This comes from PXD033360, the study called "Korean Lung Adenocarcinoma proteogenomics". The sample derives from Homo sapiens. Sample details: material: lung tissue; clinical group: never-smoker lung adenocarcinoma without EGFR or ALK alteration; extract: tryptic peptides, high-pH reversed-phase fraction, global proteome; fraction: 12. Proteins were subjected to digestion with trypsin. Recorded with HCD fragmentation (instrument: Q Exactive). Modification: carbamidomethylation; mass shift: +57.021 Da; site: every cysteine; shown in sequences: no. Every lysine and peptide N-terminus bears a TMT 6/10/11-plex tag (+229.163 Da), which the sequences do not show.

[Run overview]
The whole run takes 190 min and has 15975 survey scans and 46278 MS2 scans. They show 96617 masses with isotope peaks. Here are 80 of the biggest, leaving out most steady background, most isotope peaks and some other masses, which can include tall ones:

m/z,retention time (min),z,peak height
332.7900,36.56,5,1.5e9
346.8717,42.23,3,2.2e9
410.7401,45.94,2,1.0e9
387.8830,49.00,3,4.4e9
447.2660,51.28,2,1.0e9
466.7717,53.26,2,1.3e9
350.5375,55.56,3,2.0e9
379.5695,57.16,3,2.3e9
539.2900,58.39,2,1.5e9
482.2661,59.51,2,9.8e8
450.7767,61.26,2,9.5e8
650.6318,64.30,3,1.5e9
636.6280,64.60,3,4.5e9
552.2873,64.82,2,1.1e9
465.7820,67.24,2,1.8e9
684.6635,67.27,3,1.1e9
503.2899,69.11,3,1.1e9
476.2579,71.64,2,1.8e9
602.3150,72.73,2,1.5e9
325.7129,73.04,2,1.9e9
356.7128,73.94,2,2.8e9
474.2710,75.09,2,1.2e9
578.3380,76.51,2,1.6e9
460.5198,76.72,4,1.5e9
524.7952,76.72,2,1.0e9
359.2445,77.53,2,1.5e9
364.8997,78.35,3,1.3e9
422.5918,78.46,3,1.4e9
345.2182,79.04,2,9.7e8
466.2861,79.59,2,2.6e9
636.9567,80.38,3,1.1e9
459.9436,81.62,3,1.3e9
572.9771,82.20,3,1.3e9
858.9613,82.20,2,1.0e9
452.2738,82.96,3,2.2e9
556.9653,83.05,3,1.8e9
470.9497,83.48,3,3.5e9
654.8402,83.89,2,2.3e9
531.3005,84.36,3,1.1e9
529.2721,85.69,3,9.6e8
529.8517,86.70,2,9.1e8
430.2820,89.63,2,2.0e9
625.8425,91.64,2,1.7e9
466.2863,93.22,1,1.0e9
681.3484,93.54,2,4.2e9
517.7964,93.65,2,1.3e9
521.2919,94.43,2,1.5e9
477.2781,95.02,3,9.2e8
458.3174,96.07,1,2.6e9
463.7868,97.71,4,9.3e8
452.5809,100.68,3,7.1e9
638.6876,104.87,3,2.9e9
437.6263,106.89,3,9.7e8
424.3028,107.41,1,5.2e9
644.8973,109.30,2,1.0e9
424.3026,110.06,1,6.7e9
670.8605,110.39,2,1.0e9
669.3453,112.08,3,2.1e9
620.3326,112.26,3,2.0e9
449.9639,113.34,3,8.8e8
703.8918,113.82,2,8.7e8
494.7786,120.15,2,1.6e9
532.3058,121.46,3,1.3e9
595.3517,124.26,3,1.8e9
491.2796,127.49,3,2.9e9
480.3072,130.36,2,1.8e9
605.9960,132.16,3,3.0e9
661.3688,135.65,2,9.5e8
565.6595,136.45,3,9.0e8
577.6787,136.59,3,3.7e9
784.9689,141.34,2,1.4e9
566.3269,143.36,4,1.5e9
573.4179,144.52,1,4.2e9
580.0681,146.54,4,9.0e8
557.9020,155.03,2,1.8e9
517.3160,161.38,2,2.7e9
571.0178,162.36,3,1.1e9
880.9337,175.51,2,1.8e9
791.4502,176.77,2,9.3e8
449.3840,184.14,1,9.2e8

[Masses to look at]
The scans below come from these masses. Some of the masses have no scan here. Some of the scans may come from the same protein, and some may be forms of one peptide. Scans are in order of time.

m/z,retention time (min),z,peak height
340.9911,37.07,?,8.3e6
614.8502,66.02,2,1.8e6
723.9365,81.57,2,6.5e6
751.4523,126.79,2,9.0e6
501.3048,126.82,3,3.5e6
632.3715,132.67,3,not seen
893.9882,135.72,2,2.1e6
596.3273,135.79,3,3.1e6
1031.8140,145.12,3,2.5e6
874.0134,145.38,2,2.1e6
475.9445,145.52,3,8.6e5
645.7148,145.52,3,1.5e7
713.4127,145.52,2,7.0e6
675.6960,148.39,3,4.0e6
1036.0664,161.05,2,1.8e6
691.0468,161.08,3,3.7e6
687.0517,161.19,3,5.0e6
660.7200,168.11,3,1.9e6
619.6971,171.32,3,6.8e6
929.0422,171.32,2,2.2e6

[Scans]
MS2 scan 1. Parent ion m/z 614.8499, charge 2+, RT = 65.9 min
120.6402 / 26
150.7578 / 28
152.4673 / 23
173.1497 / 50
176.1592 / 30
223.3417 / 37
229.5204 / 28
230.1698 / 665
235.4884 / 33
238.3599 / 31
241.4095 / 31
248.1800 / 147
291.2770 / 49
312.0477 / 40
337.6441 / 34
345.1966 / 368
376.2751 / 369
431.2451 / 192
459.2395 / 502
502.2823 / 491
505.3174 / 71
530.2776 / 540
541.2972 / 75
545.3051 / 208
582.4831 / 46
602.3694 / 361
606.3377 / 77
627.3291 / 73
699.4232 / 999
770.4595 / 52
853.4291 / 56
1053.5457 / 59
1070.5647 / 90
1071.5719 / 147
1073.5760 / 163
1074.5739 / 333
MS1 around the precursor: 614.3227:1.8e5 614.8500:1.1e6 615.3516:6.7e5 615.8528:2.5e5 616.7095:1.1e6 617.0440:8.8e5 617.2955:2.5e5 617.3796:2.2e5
Top hit: DNAPPEK (confidence 0.99)
Protein: E3 ubiquitin-protein ligase RNF213 (RNF213, Q63HN8)
Peak labels: 376.2751 [y1], 505.3174 [y2], 602.3694 [y3], 699.4232 [y4], 770.4595 [y5], 345.1966 [b1], 459.2395 [b2], 530.2776 [b3], 627.3291 [b4], 853.4291 [b6], 431.2451 [a2], 502.2823 [a3], 606.3377 [prec-NH3++], 230.1698 [whole tag]

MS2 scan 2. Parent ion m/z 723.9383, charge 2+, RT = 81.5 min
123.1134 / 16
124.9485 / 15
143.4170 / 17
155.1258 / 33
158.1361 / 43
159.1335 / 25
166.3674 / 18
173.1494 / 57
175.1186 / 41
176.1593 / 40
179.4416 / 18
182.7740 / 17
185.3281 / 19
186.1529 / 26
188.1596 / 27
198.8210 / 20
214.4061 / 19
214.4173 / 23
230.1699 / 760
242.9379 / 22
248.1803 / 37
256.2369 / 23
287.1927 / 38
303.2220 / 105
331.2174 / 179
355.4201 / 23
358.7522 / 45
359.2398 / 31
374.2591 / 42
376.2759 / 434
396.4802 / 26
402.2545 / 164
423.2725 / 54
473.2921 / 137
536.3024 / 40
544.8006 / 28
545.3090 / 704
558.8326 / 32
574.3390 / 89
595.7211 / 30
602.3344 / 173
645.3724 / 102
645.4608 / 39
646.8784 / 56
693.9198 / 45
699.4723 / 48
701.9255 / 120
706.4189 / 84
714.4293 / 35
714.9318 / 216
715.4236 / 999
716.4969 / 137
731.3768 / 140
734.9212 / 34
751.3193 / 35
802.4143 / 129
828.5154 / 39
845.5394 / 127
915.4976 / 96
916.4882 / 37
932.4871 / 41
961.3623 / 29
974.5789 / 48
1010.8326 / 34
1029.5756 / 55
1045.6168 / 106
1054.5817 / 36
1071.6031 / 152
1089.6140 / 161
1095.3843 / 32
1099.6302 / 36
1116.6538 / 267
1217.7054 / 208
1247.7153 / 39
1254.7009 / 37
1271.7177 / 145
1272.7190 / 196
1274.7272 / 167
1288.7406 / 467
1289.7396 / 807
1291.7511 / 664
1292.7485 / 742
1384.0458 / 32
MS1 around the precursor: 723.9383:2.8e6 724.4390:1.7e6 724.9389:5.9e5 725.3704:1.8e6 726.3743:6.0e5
Top hit: TAAEEALRK (confidence 0.99)
Protein: Laminin subunit gamma-1 (LAMC1, P11047)
Peak labels: 376.2759 [y1], 645.4608 [y3], 716.4969 [y4], 358.7522 [y4++], 845.5394 [y5], 423.2725 [y5++], 974.5789 [y6], 1045.6168 [y7], 1116.6538 [y8], 558.8326 [y8++], 331.2174 [b1], 402.2545 [b2], 473.2921 [b3], 602.3344 [b4], 731.3768 [b5], 802.4143 [b6], 915.4976 [b7], 1071.6031 [b8], 536.3024 [b8++], 699.4723 [y4-NH3], 828.5154 [y5-NH3], 1099.6302 [y8-NH3], 1054.5817 [b8-NH3], 303.2220 [a1], 374.2591 [a2], 574.3390 [a4], 714.9318 [prec-H2O++], 715.4236 [prec-NH3++], 230.1699 [whole tag]

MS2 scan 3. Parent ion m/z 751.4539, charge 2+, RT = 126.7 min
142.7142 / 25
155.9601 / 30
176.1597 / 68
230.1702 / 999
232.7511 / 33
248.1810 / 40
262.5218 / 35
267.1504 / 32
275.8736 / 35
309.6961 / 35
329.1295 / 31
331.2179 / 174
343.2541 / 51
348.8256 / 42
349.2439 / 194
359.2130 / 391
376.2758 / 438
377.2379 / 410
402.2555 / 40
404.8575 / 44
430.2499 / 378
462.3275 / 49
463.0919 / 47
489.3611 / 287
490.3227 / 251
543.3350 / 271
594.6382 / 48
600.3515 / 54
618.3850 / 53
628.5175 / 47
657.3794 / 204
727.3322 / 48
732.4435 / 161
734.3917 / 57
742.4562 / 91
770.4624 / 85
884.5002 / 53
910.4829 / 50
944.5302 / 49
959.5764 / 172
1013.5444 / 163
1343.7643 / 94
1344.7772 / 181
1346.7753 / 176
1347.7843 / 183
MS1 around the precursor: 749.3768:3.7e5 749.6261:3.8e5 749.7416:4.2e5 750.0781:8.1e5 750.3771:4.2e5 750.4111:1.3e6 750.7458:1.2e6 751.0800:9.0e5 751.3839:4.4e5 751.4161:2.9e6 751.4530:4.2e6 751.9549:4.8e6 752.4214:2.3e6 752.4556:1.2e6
Top hit: EALGGINELK (confidence 0.99)
Protein: E3 ubiquitin-protein ligase RNF213 (RNF213, Q63HN8)
Peak labels: 376.2758 [y1], 489.3611 [y2], 732.4435 [y4], 959.5764 [y7], 359.2130 [b1], 430.2499 [b2], 543.3350 [b3], 600.3515 [b4], 657.3794 [b5], 770.4624 [b6], 884.5002 [b7], 1013.5444 [b8], 331.2179 [a1], 402.2555 [a2], 742.4562 [prec-H2O++], 230.1702 [whole tag]

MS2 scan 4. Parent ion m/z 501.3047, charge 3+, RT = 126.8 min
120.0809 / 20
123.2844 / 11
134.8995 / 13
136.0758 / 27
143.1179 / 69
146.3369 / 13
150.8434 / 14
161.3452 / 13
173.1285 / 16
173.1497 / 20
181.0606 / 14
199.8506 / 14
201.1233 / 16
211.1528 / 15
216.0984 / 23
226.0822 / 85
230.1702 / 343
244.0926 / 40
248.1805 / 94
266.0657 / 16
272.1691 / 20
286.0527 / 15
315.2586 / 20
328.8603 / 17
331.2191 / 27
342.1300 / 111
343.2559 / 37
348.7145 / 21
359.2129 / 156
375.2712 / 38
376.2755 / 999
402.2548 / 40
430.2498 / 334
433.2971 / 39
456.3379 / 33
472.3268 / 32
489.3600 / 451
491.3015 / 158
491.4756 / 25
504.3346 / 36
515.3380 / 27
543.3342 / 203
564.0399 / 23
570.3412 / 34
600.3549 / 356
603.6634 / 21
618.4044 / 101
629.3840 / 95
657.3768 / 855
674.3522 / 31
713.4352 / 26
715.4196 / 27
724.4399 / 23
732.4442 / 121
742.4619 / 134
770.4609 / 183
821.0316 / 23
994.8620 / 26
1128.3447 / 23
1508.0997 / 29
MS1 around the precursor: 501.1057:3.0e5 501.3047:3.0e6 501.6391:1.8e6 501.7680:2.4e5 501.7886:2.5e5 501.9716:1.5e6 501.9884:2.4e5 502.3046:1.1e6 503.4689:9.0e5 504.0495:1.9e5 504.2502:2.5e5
Same neutral mass as scan 3, at another charge and at about the same time. The peaks in common include that scan's b2, b3, b4, b5, b6, y1, y2 and y4.
Top hit: EALGGINELK (confidence 0.99)
Protein: E3 ubiquitin-protein ligase RNF213 (RNF213, Q63HN8)
Peak labels: 376.2755 [y1], 489.3600 [y2], 618.4044 [y3], 732.4442 [y4], 359.2129 [b1], 430.2498 [b2], 543.3342 [b3], 600.3549 [b4], 657.3768 [b5], 770.4609 [b6], 715.4196 [y4-NH3], 331.2191 [a1], 402.2548 [a2], 515.3380 [a3], 629.3840 [a5], 742.4619 [a6], 216.0984 [internal NE-CO], 226.0822 [internal NE-H2O], 244.0926 [internal NE], 230.1702 [whole tag]

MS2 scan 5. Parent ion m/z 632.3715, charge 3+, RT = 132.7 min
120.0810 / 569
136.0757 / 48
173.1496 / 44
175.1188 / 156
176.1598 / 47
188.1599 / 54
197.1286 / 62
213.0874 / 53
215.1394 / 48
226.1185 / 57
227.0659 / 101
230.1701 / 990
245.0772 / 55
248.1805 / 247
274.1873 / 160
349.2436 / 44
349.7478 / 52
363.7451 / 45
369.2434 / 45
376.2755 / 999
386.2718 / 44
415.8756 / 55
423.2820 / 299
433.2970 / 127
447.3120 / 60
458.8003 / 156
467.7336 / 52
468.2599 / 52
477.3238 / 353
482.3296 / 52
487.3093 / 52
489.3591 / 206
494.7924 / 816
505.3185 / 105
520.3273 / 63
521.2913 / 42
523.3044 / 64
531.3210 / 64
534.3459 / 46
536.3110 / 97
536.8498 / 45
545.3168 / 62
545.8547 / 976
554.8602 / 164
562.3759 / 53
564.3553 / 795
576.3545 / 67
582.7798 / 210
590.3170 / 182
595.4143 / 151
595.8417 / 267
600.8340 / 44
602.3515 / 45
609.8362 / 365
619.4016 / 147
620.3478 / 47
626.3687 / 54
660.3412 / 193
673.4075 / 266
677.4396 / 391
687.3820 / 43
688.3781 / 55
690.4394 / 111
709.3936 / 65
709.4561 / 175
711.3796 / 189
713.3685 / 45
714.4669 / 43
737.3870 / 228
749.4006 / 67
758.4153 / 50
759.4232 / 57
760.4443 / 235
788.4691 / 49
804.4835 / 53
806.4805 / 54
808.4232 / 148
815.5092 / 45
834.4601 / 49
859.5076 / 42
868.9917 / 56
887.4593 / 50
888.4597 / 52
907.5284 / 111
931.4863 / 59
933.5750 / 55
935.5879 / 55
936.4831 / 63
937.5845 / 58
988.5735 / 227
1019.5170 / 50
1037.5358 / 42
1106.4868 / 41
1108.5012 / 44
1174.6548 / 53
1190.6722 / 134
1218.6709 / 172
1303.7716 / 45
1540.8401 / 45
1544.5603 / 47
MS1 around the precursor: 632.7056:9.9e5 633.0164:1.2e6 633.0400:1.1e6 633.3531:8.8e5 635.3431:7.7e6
Top hit: RLLNFDTELSTK (confidence 0.99)
Protein: E3 ubiquitin-protein ligase RNF213 (RNF213, Q63HN8)
Peak labels: 376.2755 [y1], 477.3238 [y2], 564.3553 [y3], 677.4396 [y4], 806.4805 [y5], 907.5284 [y6], 386.2718 [b1], 363.7451 [b4++], 988.5735 [b6], 494.7924 [b6++], 545.3168 [b7++], 1218.6709 [b8], 609.8362 [b8++], 788.4691 [y5-H2O], 482.3296 [b2-NH3], 595.4143 [b3-NH3], 709.4561 [b4-NH3], 536.3110 [b7-H2O++], 600.8340 [b8-H2O++], 1190.6722 [a8], 626.3687 [prec-H2O+++], 120.0810 [F immonium], 230.1701 [whole tag]

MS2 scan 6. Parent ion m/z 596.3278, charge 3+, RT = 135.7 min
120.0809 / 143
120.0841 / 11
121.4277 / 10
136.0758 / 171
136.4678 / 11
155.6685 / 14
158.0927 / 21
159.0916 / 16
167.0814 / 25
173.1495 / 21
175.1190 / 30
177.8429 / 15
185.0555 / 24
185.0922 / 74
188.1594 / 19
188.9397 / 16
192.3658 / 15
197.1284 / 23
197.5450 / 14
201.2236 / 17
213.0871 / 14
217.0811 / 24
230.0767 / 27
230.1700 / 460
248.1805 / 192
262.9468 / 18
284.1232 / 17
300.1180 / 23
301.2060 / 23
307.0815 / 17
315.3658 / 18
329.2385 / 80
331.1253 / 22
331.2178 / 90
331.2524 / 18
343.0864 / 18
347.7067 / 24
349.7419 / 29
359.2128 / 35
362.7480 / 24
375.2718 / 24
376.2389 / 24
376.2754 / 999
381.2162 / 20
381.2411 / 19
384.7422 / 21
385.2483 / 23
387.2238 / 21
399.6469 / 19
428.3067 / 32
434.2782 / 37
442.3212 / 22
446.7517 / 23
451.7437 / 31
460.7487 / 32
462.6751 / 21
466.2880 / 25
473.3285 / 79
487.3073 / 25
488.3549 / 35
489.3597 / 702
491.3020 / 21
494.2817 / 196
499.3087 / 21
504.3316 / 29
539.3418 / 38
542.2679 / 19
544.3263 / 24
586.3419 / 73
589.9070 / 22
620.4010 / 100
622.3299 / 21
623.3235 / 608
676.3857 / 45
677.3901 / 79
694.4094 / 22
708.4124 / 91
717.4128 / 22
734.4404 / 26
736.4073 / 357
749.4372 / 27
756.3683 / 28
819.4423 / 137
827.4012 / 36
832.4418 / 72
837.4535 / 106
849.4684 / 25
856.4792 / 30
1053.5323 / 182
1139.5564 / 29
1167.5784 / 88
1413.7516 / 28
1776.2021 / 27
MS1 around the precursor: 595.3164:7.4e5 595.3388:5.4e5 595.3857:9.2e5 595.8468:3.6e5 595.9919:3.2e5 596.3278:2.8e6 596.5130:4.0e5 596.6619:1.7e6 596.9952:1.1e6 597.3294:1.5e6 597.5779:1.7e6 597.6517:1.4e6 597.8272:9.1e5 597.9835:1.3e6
Top hit: TYELTTDNMLK (confidence 0.99)
Protein: E3 ubiquitin-protein ligase RNF213 (RNF213, Q63HN8)
Peak labels: 376.2754 [y1], 489.3597 [y2], 620.4010 [y3], 734.4404 [y4], 849.4684 [y5], 331.2178 [b1], 494.2817 [b2], 623.3235 [b3], 736.4073 [b4], 837.4535 [b5], 1053.5323 [b7], 1167.5784 [b8], 717.4128 [y4-NH3], 359.2128 [y4-NH3++], 832.4418 [y5-NH3], 819.4423 [b5-H2O], 466.2880 [a2], 708.4124 [a4], 217.0811 [internal TD], 230.0767 [internal DN], 331.1253 [internal TDN], 136.0758 [Y immonium], 230.1700 [whole tag]

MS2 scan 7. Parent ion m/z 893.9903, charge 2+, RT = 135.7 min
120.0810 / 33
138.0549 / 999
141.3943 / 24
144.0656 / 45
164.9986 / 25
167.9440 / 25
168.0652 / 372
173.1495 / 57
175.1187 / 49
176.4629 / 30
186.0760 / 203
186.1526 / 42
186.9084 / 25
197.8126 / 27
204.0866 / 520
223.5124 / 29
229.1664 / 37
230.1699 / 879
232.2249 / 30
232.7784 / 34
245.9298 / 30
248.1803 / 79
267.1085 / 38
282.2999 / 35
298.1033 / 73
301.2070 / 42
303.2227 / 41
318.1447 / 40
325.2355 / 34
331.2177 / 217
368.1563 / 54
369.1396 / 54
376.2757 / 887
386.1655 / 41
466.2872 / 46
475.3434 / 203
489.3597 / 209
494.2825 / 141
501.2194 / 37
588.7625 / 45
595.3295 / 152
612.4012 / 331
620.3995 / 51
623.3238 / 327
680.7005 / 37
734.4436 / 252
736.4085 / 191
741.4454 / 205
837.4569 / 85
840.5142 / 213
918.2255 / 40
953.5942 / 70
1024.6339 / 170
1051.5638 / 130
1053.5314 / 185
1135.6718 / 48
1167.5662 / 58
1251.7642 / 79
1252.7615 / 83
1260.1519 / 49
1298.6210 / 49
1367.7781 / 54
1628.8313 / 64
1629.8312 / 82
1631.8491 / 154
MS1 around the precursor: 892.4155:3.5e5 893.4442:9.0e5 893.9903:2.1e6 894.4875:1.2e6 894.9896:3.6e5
Same neutral mass as scan 6, in a different charge state and at about the same time. Recurring here: scan 6's b4, b5, b7, b8, y1, y2, y3 and y4.
Top hit: TYELTTDNMLK (confidence 0.99)
Protein: E3 ubiquitin-protein ligase RNF213 (RNF213, Q63HN8)
Peak labels: 376.2757 [y1], 489.3597 [y2], 620.3995 [y3], 734.4436 [y4], 1051.5638 [y7], 331.2177 [b1], 494.2825 [b2], 623.3238 [b3], 736.4085 [b4], 837.4569 [b5], 1053.5314 [b7], 1167.5662 [b8], 1298.6210 [b9], 303.2227 [a1], 466.2872 [a2], 595.3295 [a3], 230.1699 [whole tag]

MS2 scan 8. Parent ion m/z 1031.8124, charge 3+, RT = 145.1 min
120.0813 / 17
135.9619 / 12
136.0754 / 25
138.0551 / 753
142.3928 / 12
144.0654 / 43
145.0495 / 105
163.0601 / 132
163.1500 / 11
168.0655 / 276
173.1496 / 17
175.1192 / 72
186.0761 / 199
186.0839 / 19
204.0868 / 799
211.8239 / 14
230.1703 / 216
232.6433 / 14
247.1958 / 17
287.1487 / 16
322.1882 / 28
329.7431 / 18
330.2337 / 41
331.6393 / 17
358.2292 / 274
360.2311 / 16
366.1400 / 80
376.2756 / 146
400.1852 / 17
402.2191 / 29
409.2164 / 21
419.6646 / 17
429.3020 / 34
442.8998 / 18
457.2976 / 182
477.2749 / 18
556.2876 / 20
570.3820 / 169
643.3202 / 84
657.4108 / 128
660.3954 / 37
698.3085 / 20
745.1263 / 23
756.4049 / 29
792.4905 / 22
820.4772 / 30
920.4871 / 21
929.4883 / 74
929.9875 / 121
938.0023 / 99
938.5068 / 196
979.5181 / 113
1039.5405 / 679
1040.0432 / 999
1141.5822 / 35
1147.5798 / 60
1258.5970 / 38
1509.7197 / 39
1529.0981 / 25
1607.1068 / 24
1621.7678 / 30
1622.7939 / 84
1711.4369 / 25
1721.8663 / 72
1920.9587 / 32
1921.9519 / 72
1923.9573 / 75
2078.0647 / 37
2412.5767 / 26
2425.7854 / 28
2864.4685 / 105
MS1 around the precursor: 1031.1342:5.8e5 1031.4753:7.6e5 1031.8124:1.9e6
Top hit: QVLSYGQN(+1216.42)LSFSFR via the M+2 peak (confidence 0.90)
Protein: Laminin subunit gamma-1 (LAMC1, P11047)
Peak labels: 175.1192 [y1], 322.1882 [y2], 409.2164 [y3], 556.2876 [y4], 643.3202 [y5], 756.4049 [y6], 358.2292 [b1], 457.2976 [b2], 570.3820 [b3], 657.4108 [b4], 820.4772 [b5], 330.2337 [a1], 429.3020 [a2], 138.0551 [HexNAc fragment oxonium], 144.0654 [HexNAc fragment oxonium], 168.0655 [HexNAc-2H2O oxonium], 186.0761 [HexNAc-H2O oxonium], 204.0868 [HexNAc oxonium], 366.1400 [HexHexNAc oxonium], 938.0023 [Y0++], 1039.5405 [Y1++], 2078.0647 [Y1], 120.0813 [F immonium], 136.0754 [Y immonium], 230.1703 [whole tag], 938.5068 [Y0++ 13C], 1040.0432 [Y1++ 13C]

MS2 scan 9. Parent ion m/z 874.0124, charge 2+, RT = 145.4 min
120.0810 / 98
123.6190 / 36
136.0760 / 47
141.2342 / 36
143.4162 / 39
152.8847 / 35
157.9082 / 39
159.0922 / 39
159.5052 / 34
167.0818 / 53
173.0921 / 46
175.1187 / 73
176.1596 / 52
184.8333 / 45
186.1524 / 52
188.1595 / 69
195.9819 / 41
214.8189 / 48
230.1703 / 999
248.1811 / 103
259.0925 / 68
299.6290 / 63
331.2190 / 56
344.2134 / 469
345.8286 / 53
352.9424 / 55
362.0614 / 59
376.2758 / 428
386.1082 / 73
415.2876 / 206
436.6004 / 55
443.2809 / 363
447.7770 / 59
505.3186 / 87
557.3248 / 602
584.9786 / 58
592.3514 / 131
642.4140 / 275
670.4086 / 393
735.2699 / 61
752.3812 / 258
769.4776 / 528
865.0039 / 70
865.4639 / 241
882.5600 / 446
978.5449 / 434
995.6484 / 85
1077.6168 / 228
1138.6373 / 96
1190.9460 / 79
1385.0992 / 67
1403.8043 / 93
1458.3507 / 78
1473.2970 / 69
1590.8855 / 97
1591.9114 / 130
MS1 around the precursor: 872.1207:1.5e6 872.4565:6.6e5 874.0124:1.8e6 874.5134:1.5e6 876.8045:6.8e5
Top hit: NVNLVLLCSEK (confidence 0.99)
Protein: Zinc finger RNA-binding protein (ZFR, Q96KR1)
Peak labels: 376.2758 [y1], 505.3186 [y2], 592.3514 [y3], 752.3812 [y4], 865.4639 [y5], 978.5449 [y6], 1077.6168 [y7], 1403.8043 [y10], 344.2134 [b1], 443.2809 [b2], 557.3248 [b3], 670.4086 [b4], 769.4776 [b5], 882.5600 [b6], 995.6484 [b7], 415.2876 [a2], 642.4140 [a4], 865.0039 [prec-H2O++], 230.1703 [whole tag]

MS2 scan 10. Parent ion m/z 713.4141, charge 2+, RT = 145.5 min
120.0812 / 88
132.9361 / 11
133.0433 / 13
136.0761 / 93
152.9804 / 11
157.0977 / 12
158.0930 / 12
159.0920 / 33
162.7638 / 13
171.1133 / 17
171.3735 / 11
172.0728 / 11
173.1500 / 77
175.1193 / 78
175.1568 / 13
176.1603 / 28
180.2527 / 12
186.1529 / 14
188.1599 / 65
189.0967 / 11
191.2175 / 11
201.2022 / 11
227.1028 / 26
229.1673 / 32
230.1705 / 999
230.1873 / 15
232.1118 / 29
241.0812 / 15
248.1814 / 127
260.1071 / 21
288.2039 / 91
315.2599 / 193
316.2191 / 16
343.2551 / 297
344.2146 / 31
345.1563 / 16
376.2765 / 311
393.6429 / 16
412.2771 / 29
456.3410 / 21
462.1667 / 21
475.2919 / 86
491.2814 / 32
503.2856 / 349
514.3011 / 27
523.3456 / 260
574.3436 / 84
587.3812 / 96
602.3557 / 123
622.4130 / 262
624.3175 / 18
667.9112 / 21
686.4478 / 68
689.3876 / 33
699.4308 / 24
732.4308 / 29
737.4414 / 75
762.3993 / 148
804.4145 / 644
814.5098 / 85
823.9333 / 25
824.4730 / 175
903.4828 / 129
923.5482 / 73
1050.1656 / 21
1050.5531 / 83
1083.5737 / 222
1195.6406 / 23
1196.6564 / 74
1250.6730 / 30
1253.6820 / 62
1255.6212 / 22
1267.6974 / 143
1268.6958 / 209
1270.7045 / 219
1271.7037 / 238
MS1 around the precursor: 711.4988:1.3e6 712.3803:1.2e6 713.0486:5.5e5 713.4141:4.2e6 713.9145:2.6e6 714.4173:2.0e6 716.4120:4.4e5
Top hit: LCVSDVFK (confidence 0.99)
Protein: HBS1-like protein (HBS1L, Q9Y450)
Peak labels: 376.2765 [y1], 523.3456 [y2], 622.4130 [y3], 737.4414 [y4], 824.4730 [y5], 923.5482 [y6], 1083.5737 [y7], 343.2551 [b1], 503.2856 [b2], 602.3557 [b3], 689.3876 [b4], 804.4145 [b5], 903.4828 [b6], 1050.5531 [b7], 315.2599 [a1], 475.2919 [a2], 232.1118 [internal CV-CO], 260.1071 [internal CV], 462.1667 [internal CVSD], 120.0812 [F immonium], 133.0433 [C(cam) immonium], 230.1705 [whole tag]

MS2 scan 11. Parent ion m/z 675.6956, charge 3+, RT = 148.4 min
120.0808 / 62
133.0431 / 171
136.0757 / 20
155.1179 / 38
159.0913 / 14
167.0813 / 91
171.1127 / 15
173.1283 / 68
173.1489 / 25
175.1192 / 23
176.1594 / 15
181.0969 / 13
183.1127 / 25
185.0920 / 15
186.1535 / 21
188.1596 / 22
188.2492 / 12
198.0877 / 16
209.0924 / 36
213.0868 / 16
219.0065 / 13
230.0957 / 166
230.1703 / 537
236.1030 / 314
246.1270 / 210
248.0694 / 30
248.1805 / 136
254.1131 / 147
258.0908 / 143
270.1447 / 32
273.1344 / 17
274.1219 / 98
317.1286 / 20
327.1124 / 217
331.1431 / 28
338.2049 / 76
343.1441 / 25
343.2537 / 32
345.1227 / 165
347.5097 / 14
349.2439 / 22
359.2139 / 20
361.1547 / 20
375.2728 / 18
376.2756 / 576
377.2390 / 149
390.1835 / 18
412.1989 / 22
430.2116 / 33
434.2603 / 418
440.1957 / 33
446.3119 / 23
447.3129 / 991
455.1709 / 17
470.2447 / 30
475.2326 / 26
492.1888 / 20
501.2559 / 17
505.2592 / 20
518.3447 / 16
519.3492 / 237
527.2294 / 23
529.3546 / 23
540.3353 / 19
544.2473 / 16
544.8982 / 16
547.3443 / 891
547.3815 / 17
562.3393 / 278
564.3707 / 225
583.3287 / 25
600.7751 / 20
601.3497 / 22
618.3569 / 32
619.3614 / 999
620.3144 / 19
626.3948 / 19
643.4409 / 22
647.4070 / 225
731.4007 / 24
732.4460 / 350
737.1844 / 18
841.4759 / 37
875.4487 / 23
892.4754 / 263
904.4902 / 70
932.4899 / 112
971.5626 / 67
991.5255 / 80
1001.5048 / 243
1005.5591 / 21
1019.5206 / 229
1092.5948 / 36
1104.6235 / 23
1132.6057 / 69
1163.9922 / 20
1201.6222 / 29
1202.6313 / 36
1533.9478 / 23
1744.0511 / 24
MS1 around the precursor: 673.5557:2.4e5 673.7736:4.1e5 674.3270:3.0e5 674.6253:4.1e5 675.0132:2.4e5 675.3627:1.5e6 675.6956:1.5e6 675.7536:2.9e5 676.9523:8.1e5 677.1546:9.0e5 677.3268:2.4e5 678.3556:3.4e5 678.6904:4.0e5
Top hit: FGIQPCSICLGDAK via the M+1 peak (confidence 0.99)
Protein: E3 ubiquitin-protein ligase RNF213 (RNF213, Q63HN8)
Peak labels: 376.2756 [y1], 447.3129 [y2], 562.3393 [y3], 619.3614 [y4], 732.4460 [y5], 892.4754 [y6], 1005.5591 [y7], 1092.5948 [y8], 377.2390 [b1], 434.2603 [b2], 547.3443 [b3], 932.4899 [b6], 1019.5206 [b7], 1132.6057 [b8], 601.3497 [y4-H2O], 875.4487 [y6-NH3], 1001.5048 [b7-H2O], 349.2439 [a1], 519.3492 [a3], 904.4902 [a6], 991.5255 [a7], 171.1127 [internal GI], 230.0957 [internal PC-CO], 246.1270 [internal IC-CO], 248.0694 [internal CS], 258.0908 [internal PC], 274.1219 [internal IC], 327.1124 [internal PCS-H2O], 331.1431 [internal CLG], 343.1441 [internal CSI-H2O], 345.1227 [internal PCS], 361.1547 [internal CSI], 120.0808 [F immonium], 133.0431 [C(cam) immonium], 230.1703 [whole tag]

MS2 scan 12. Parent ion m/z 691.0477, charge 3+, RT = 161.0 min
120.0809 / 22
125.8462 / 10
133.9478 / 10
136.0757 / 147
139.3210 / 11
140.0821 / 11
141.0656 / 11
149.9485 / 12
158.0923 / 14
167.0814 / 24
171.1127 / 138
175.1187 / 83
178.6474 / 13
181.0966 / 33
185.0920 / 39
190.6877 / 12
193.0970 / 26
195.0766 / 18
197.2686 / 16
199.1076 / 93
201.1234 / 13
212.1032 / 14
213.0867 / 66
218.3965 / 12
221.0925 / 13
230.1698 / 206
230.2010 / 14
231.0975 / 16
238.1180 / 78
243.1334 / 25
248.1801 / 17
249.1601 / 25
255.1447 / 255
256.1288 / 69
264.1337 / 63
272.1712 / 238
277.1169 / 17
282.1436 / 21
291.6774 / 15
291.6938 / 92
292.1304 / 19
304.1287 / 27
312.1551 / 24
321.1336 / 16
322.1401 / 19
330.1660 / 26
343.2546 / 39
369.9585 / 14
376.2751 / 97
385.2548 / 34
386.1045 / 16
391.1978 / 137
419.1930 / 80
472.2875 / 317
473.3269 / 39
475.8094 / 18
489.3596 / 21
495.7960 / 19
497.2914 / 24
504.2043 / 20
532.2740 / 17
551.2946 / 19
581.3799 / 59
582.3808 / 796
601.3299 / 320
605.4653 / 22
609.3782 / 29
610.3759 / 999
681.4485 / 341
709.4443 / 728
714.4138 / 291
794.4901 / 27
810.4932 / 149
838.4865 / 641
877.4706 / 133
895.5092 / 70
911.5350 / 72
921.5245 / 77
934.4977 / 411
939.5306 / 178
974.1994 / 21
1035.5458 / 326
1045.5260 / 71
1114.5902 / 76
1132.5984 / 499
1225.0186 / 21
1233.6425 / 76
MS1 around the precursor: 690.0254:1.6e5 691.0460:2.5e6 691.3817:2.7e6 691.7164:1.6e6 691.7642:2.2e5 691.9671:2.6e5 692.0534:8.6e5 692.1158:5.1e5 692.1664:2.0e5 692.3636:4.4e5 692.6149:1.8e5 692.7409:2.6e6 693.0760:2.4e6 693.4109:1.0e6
Top hit: LD(-18.01)GLVETPTGYIESLPR (confidence 0.90)
Protein: Nucleosome assembly protein 1-like 1 (NAP1L1, P55209)
Peak labels: 175.1187 [y1], 272.1712 [y2], 385.2548 [y3], 472.2875 [y4], 601.3299 [y5], 714.4138 [y6], 877.4706 [y7], 934.4977 [y8], 1035.5458 [y9], 1132.5984 [y10], 1233.6425 [y11], 343.2546 [b1], 497.2914 [b3], 610.3759 [b4], 709.4443 [b5], 838.4865 [b6], 939.5306 [b7], 158.0923 [y1-NH3], 255.1447 [y2-NH3], 1114.5902 [y10-H2O], 921.5245 [b7-H2O], 582.3808 [a4], 681.4485 [a5], 810.4932 [a6], 911.5350 [a7], 171.1127 [internal GL], 181.0966 [internal TP-H2O], 193.0970 [internal GY-CO], 199.1076 [internal TP], 201.1234 [internal SL], 213.0867 [internal ET-H2O], 221.0925 [internal GY], 231.0975 [internal ET], 238.1180 [internal PTG-H2O], 243.1334 [internal IE], 256.1288 [internal PTG], 304.1287 [internal TGY-H2O], 312.1551 [internal VET-H2O], 322.1401 [internal TGY], 330.1660 [internal VET], 419.1930 [internal PTGY], 532.2740 [internal PTGYI], 136.0757 [Y immonium], 230.1698 [whole tag]

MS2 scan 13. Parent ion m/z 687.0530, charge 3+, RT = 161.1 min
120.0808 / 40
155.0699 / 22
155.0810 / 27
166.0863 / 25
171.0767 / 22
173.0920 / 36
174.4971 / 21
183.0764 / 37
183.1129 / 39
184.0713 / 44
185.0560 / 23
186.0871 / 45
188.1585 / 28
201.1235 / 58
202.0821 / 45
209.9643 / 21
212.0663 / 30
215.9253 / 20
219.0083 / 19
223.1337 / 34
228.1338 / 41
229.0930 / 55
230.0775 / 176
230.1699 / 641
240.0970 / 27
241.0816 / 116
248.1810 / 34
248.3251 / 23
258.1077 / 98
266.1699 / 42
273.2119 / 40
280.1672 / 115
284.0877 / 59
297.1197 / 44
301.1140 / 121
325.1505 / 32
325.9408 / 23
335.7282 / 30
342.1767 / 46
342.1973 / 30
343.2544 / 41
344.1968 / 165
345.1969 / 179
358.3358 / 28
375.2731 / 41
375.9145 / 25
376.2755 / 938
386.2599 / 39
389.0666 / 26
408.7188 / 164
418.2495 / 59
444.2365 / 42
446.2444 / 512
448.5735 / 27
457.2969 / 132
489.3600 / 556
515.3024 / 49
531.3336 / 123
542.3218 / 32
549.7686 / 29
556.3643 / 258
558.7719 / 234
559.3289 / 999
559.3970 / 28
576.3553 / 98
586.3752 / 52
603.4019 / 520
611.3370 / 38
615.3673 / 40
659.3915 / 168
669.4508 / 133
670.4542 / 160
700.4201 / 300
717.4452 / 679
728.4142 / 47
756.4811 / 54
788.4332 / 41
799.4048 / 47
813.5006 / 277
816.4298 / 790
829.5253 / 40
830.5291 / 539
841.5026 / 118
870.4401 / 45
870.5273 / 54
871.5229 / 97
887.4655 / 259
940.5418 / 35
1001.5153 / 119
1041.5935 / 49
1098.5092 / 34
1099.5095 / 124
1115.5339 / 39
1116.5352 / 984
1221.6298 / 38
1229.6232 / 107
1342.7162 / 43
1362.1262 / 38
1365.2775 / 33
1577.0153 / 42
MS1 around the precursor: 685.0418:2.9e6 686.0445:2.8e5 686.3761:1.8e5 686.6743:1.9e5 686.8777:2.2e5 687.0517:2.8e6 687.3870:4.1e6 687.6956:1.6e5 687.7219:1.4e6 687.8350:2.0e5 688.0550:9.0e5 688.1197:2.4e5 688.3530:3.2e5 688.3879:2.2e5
Top hit: DTLQEANDILNNLK (confidence 0.99)
Protein: Laminin subunit gamma-1 (LAMC1, P11047)
Peak labels: 376.2755 [y1], 489.3600 [y2], 603.4019 [y3], 717.4452 [y4], 830.5291 [y5], 345.1969 [b1], 446.2444 [b2], 559.3289 [b3], 816.4298 [b5], 887.4655 [b6], 1001.5153 [b7], 1116.5352 [b8], 1229.6232 [b9], 1342.7162 [b10], 586.3752 [y3-NH3], 700.4201 [y4-NH3], 813.5006 [y5-NH3], 799.4048 [b5-NH3], 870.4401 [b6-NH3], 1099.5095 [b8-NH3], 418.2495 [a2], 531.3336 [a3], 788.4332 [a5], 186.0871 [internal AN], 202.0821 [internal ND-CO], 228.1338 [internal LN], 229.0930 [internal NN], 230.0775 [internal ND], 240.0970 [internal QE-H2O], 258.1077 [internal QE], 301.1140 [internal AND], 342.1767 [internal LNN], 230.1699 [whole tag]

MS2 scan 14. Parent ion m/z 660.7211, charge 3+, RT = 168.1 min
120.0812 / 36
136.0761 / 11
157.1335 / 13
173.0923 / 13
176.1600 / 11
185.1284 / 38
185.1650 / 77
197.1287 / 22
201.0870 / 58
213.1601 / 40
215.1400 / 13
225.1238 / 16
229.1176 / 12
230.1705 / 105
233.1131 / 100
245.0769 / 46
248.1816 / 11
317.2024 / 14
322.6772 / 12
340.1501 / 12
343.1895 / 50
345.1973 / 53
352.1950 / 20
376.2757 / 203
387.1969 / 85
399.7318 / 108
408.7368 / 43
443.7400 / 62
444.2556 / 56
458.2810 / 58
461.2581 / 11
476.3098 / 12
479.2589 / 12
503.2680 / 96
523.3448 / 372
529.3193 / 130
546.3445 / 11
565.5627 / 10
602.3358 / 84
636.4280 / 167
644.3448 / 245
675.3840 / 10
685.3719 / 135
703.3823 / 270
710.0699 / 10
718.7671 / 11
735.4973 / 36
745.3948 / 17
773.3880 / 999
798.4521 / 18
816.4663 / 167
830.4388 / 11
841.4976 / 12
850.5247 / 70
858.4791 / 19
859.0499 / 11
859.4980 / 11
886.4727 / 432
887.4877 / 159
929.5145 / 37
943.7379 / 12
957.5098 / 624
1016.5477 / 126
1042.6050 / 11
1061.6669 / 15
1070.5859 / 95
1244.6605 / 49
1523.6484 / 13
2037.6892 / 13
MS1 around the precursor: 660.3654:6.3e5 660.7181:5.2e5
Top hit: SGEVTLAEIDVIFK via the M+1 peak (confidence 0.99)
Protein: E3 ubiquitin-protein ligase RNF213 (RNF213, Q63HN8)
Peak labels: 376.2757 [y1], 523.3448 [y2], 636.4280 [y3], 735.4973 [y4], 850.5247 [y5], 317.2024 [b1], 503.2680 [b3], 602.3358 [b4], 703.3823 [b5], 816.4663 [b6], 1016.5477 [b8], 1244.6605 [b10], 685.3719 [b5-H2O], 798.4521 [b6-H2O], 675.3840 [a5], 120.0812 [F immonium], 230.1705 [whole tag]

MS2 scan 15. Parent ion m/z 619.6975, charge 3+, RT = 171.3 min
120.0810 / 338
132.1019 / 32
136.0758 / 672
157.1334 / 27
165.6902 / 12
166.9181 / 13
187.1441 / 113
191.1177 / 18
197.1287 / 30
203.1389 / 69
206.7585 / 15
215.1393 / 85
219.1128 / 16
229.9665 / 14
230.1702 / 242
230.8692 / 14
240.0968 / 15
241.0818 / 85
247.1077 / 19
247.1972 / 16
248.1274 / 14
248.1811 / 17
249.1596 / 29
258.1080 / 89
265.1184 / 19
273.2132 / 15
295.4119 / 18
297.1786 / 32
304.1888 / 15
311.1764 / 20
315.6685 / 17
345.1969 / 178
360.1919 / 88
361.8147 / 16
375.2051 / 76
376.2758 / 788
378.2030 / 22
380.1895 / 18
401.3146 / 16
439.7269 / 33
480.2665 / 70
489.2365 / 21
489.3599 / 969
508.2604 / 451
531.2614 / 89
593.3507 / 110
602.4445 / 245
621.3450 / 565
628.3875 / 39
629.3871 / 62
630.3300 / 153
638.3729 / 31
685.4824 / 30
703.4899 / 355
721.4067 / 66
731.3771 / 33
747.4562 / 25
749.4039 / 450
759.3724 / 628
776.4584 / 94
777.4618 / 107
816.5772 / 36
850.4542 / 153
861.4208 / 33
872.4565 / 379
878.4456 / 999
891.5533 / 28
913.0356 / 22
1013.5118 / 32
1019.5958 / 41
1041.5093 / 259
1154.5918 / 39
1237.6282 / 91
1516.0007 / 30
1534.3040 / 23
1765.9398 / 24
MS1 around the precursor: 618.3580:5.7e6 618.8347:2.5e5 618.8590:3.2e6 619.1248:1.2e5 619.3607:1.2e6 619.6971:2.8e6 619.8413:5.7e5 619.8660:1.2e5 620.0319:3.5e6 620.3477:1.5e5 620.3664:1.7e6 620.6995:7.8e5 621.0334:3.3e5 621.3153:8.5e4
Top hit: DYIQEYLTLLK (confidence 0.99)
Protein: E3 ubiquitin-protein ligase RNF213 (RNF213, Q63HN8)
Peak labels: 376.2758 [y1], 489.3599 [y2], 602.4445 [y3], 703.4899 [y4], 816.5772 [y5], 345.1969 [b1], 508.2604 [b2], 621.3450 [b3], 749.4039 [b4], 878.4456 [b5], 1041.5093 [b6], 1154.5918 [b7], 685.4824 [y4-H2O], 861.4208 [b5-NH3], 1237.6282 [b8-H2O], 480.2665 [a2], 593.3507 [a3], 721.4067 [a4], 850.4542 [a5], 1013.5118 [a6], 187.1441 [internal LT-CO], 197.1287 [internal LT-H2O], 215.1393 [internal LT], 240.0968 [internal QE-H2O], 258.1080 [internal QE], 360.1919 [internal YLT-H2O], 378.2030 [internal YLT], 136.0758 [Y immonium], 230.1702 [whole tag]

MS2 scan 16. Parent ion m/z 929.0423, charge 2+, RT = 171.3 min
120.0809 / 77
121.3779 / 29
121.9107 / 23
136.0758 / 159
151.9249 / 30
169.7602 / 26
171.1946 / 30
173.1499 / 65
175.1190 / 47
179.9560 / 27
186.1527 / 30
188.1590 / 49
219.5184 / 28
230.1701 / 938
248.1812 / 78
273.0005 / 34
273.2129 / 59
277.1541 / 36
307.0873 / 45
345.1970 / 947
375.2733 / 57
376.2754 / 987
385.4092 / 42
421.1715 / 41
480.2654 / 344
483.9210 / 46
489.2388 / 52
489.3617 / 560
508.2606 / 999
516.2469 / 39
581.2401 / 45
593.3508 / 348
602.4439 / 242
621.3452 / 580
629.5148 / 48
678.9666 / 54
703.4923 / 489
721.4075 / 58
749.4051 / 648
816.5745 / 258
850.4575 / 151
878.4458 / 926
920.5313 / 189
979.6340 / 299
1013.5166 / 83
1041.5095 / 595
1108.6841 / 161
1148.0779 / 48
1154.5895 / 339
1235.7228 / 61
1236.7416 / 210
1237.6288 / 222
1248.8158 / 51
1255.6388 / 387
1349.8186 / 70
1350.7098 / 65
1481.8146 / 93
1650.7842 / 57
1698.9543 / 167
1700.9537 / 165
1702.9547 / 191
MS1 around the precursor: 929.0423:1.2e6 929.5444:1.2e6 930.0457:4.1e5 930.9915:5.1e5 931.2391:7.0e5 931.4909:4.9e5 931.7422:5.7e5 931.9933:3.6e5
Same neutral mass as scan 15, in a different charge state and at about the same time. Recurring here: scan 15's b5, b6, b7, y1, y2, y3, y4 and y5.
Top hit: DYIQEYLTLLK (confidence 0.99)
Protein: E3 ubiquitin-protein ligase RNF213 (RNF213, Q63HN8)
Peak labels: 376.2754 [y1], 489.3617 [y2], 602.4439 [y3], 703.4923 [y4], 816.5745 [y5], 979.6340 [y6], 1108.6841 [y7], 1236.7416 [y8], 1349.8186 [y9], 345.1970 [b1], 508.2606 [b2], 621.3452 [b3], 749.4051 [b4], 878.4458 [b5], 1041.5095 [b6], 1154.5895 [b7], 1255.6388 [b8], 1481.8146 [b10], 1237.6288 [b8-H2O], 1350.7098 [b9-H2O], 480.2654 [a2], 593.3508 [a3], 721.4075 [a4], 1013.5166 [a6], 920.5313 [prec-NH3++], 277.1541 [internal YI], 421.1715 [internal QEY], 136.0758 [Y immonium], 230.1701 [whole tag]

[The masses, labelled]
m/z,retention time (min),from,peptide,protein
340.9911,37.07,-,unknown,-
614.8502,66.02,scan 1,DNAPPEK,RNF213
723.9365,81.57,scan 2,TAAEEALRK,LAMC1
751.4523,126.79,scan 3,EALGGINELK,RNF213
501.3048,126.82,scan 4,EALGGINELK,RNF213
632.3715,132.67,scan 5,RLLNFDTELSTK,RNF213
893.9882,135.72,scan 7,TYELTTDNMLK,RNF213
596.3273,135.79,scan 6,TYELTTDNMLK,RNF213
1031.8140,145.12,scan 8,QVLSYGQN(+1216.42)LSFSFR via the M+2 peak,LAMC1
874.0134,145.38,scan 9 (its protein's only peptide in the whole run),NVNLVLLCSEK,ZFR (rests on one peptide)
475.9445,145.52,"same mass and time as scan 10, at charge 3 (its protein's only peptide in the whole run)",LCVSDVFK,HBS1L (rests on one peptide)
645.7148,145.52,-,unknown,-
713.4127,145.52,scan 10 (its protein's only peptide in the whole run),LCVSDVFK,HBS1L (rests on one peptide)
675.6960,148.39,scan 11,FGIQPCSICLGDAK via the M+1 peak,RNF213
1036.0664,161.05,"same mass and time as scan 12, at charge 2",LD(-18.01)GLVETPTGYIESLPR,NAP1L1
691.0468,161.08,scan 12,LD(-18.01)GLVETPTGYIESLPR,NAP1L1
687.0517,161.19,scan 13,DTLQEANDILNNLK,LAMC1
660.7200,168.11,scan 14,SGEVTLAEIDVIFK via the M+1 peak,RNF213
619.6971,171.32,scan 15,DYIQEYLTLLK,RNF213
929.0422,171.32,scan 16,DYIQEYLTLLK,RNF213

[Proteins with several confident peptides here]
- Scans 1, 3, 4, 5, 6, 7, 11, 14, 15 and 16: 7 peptides of E3 ubiquitin-protein ligase RNF213 (RNF213, Q63HN8). These scans cover residues 1295-1308, 1433-1442, 2392-2402, 3992-4005, 4080-4086, 4148-4158 and 4660-4671 of its 5207 residues.
- Scans 2, 8 and 13: 3 peptides of Laminin subunit gamma-1 (LAMC1, P11047). These scans cover residues 569-582, 1358-1371 and 1382-1390 of its 1609 residues.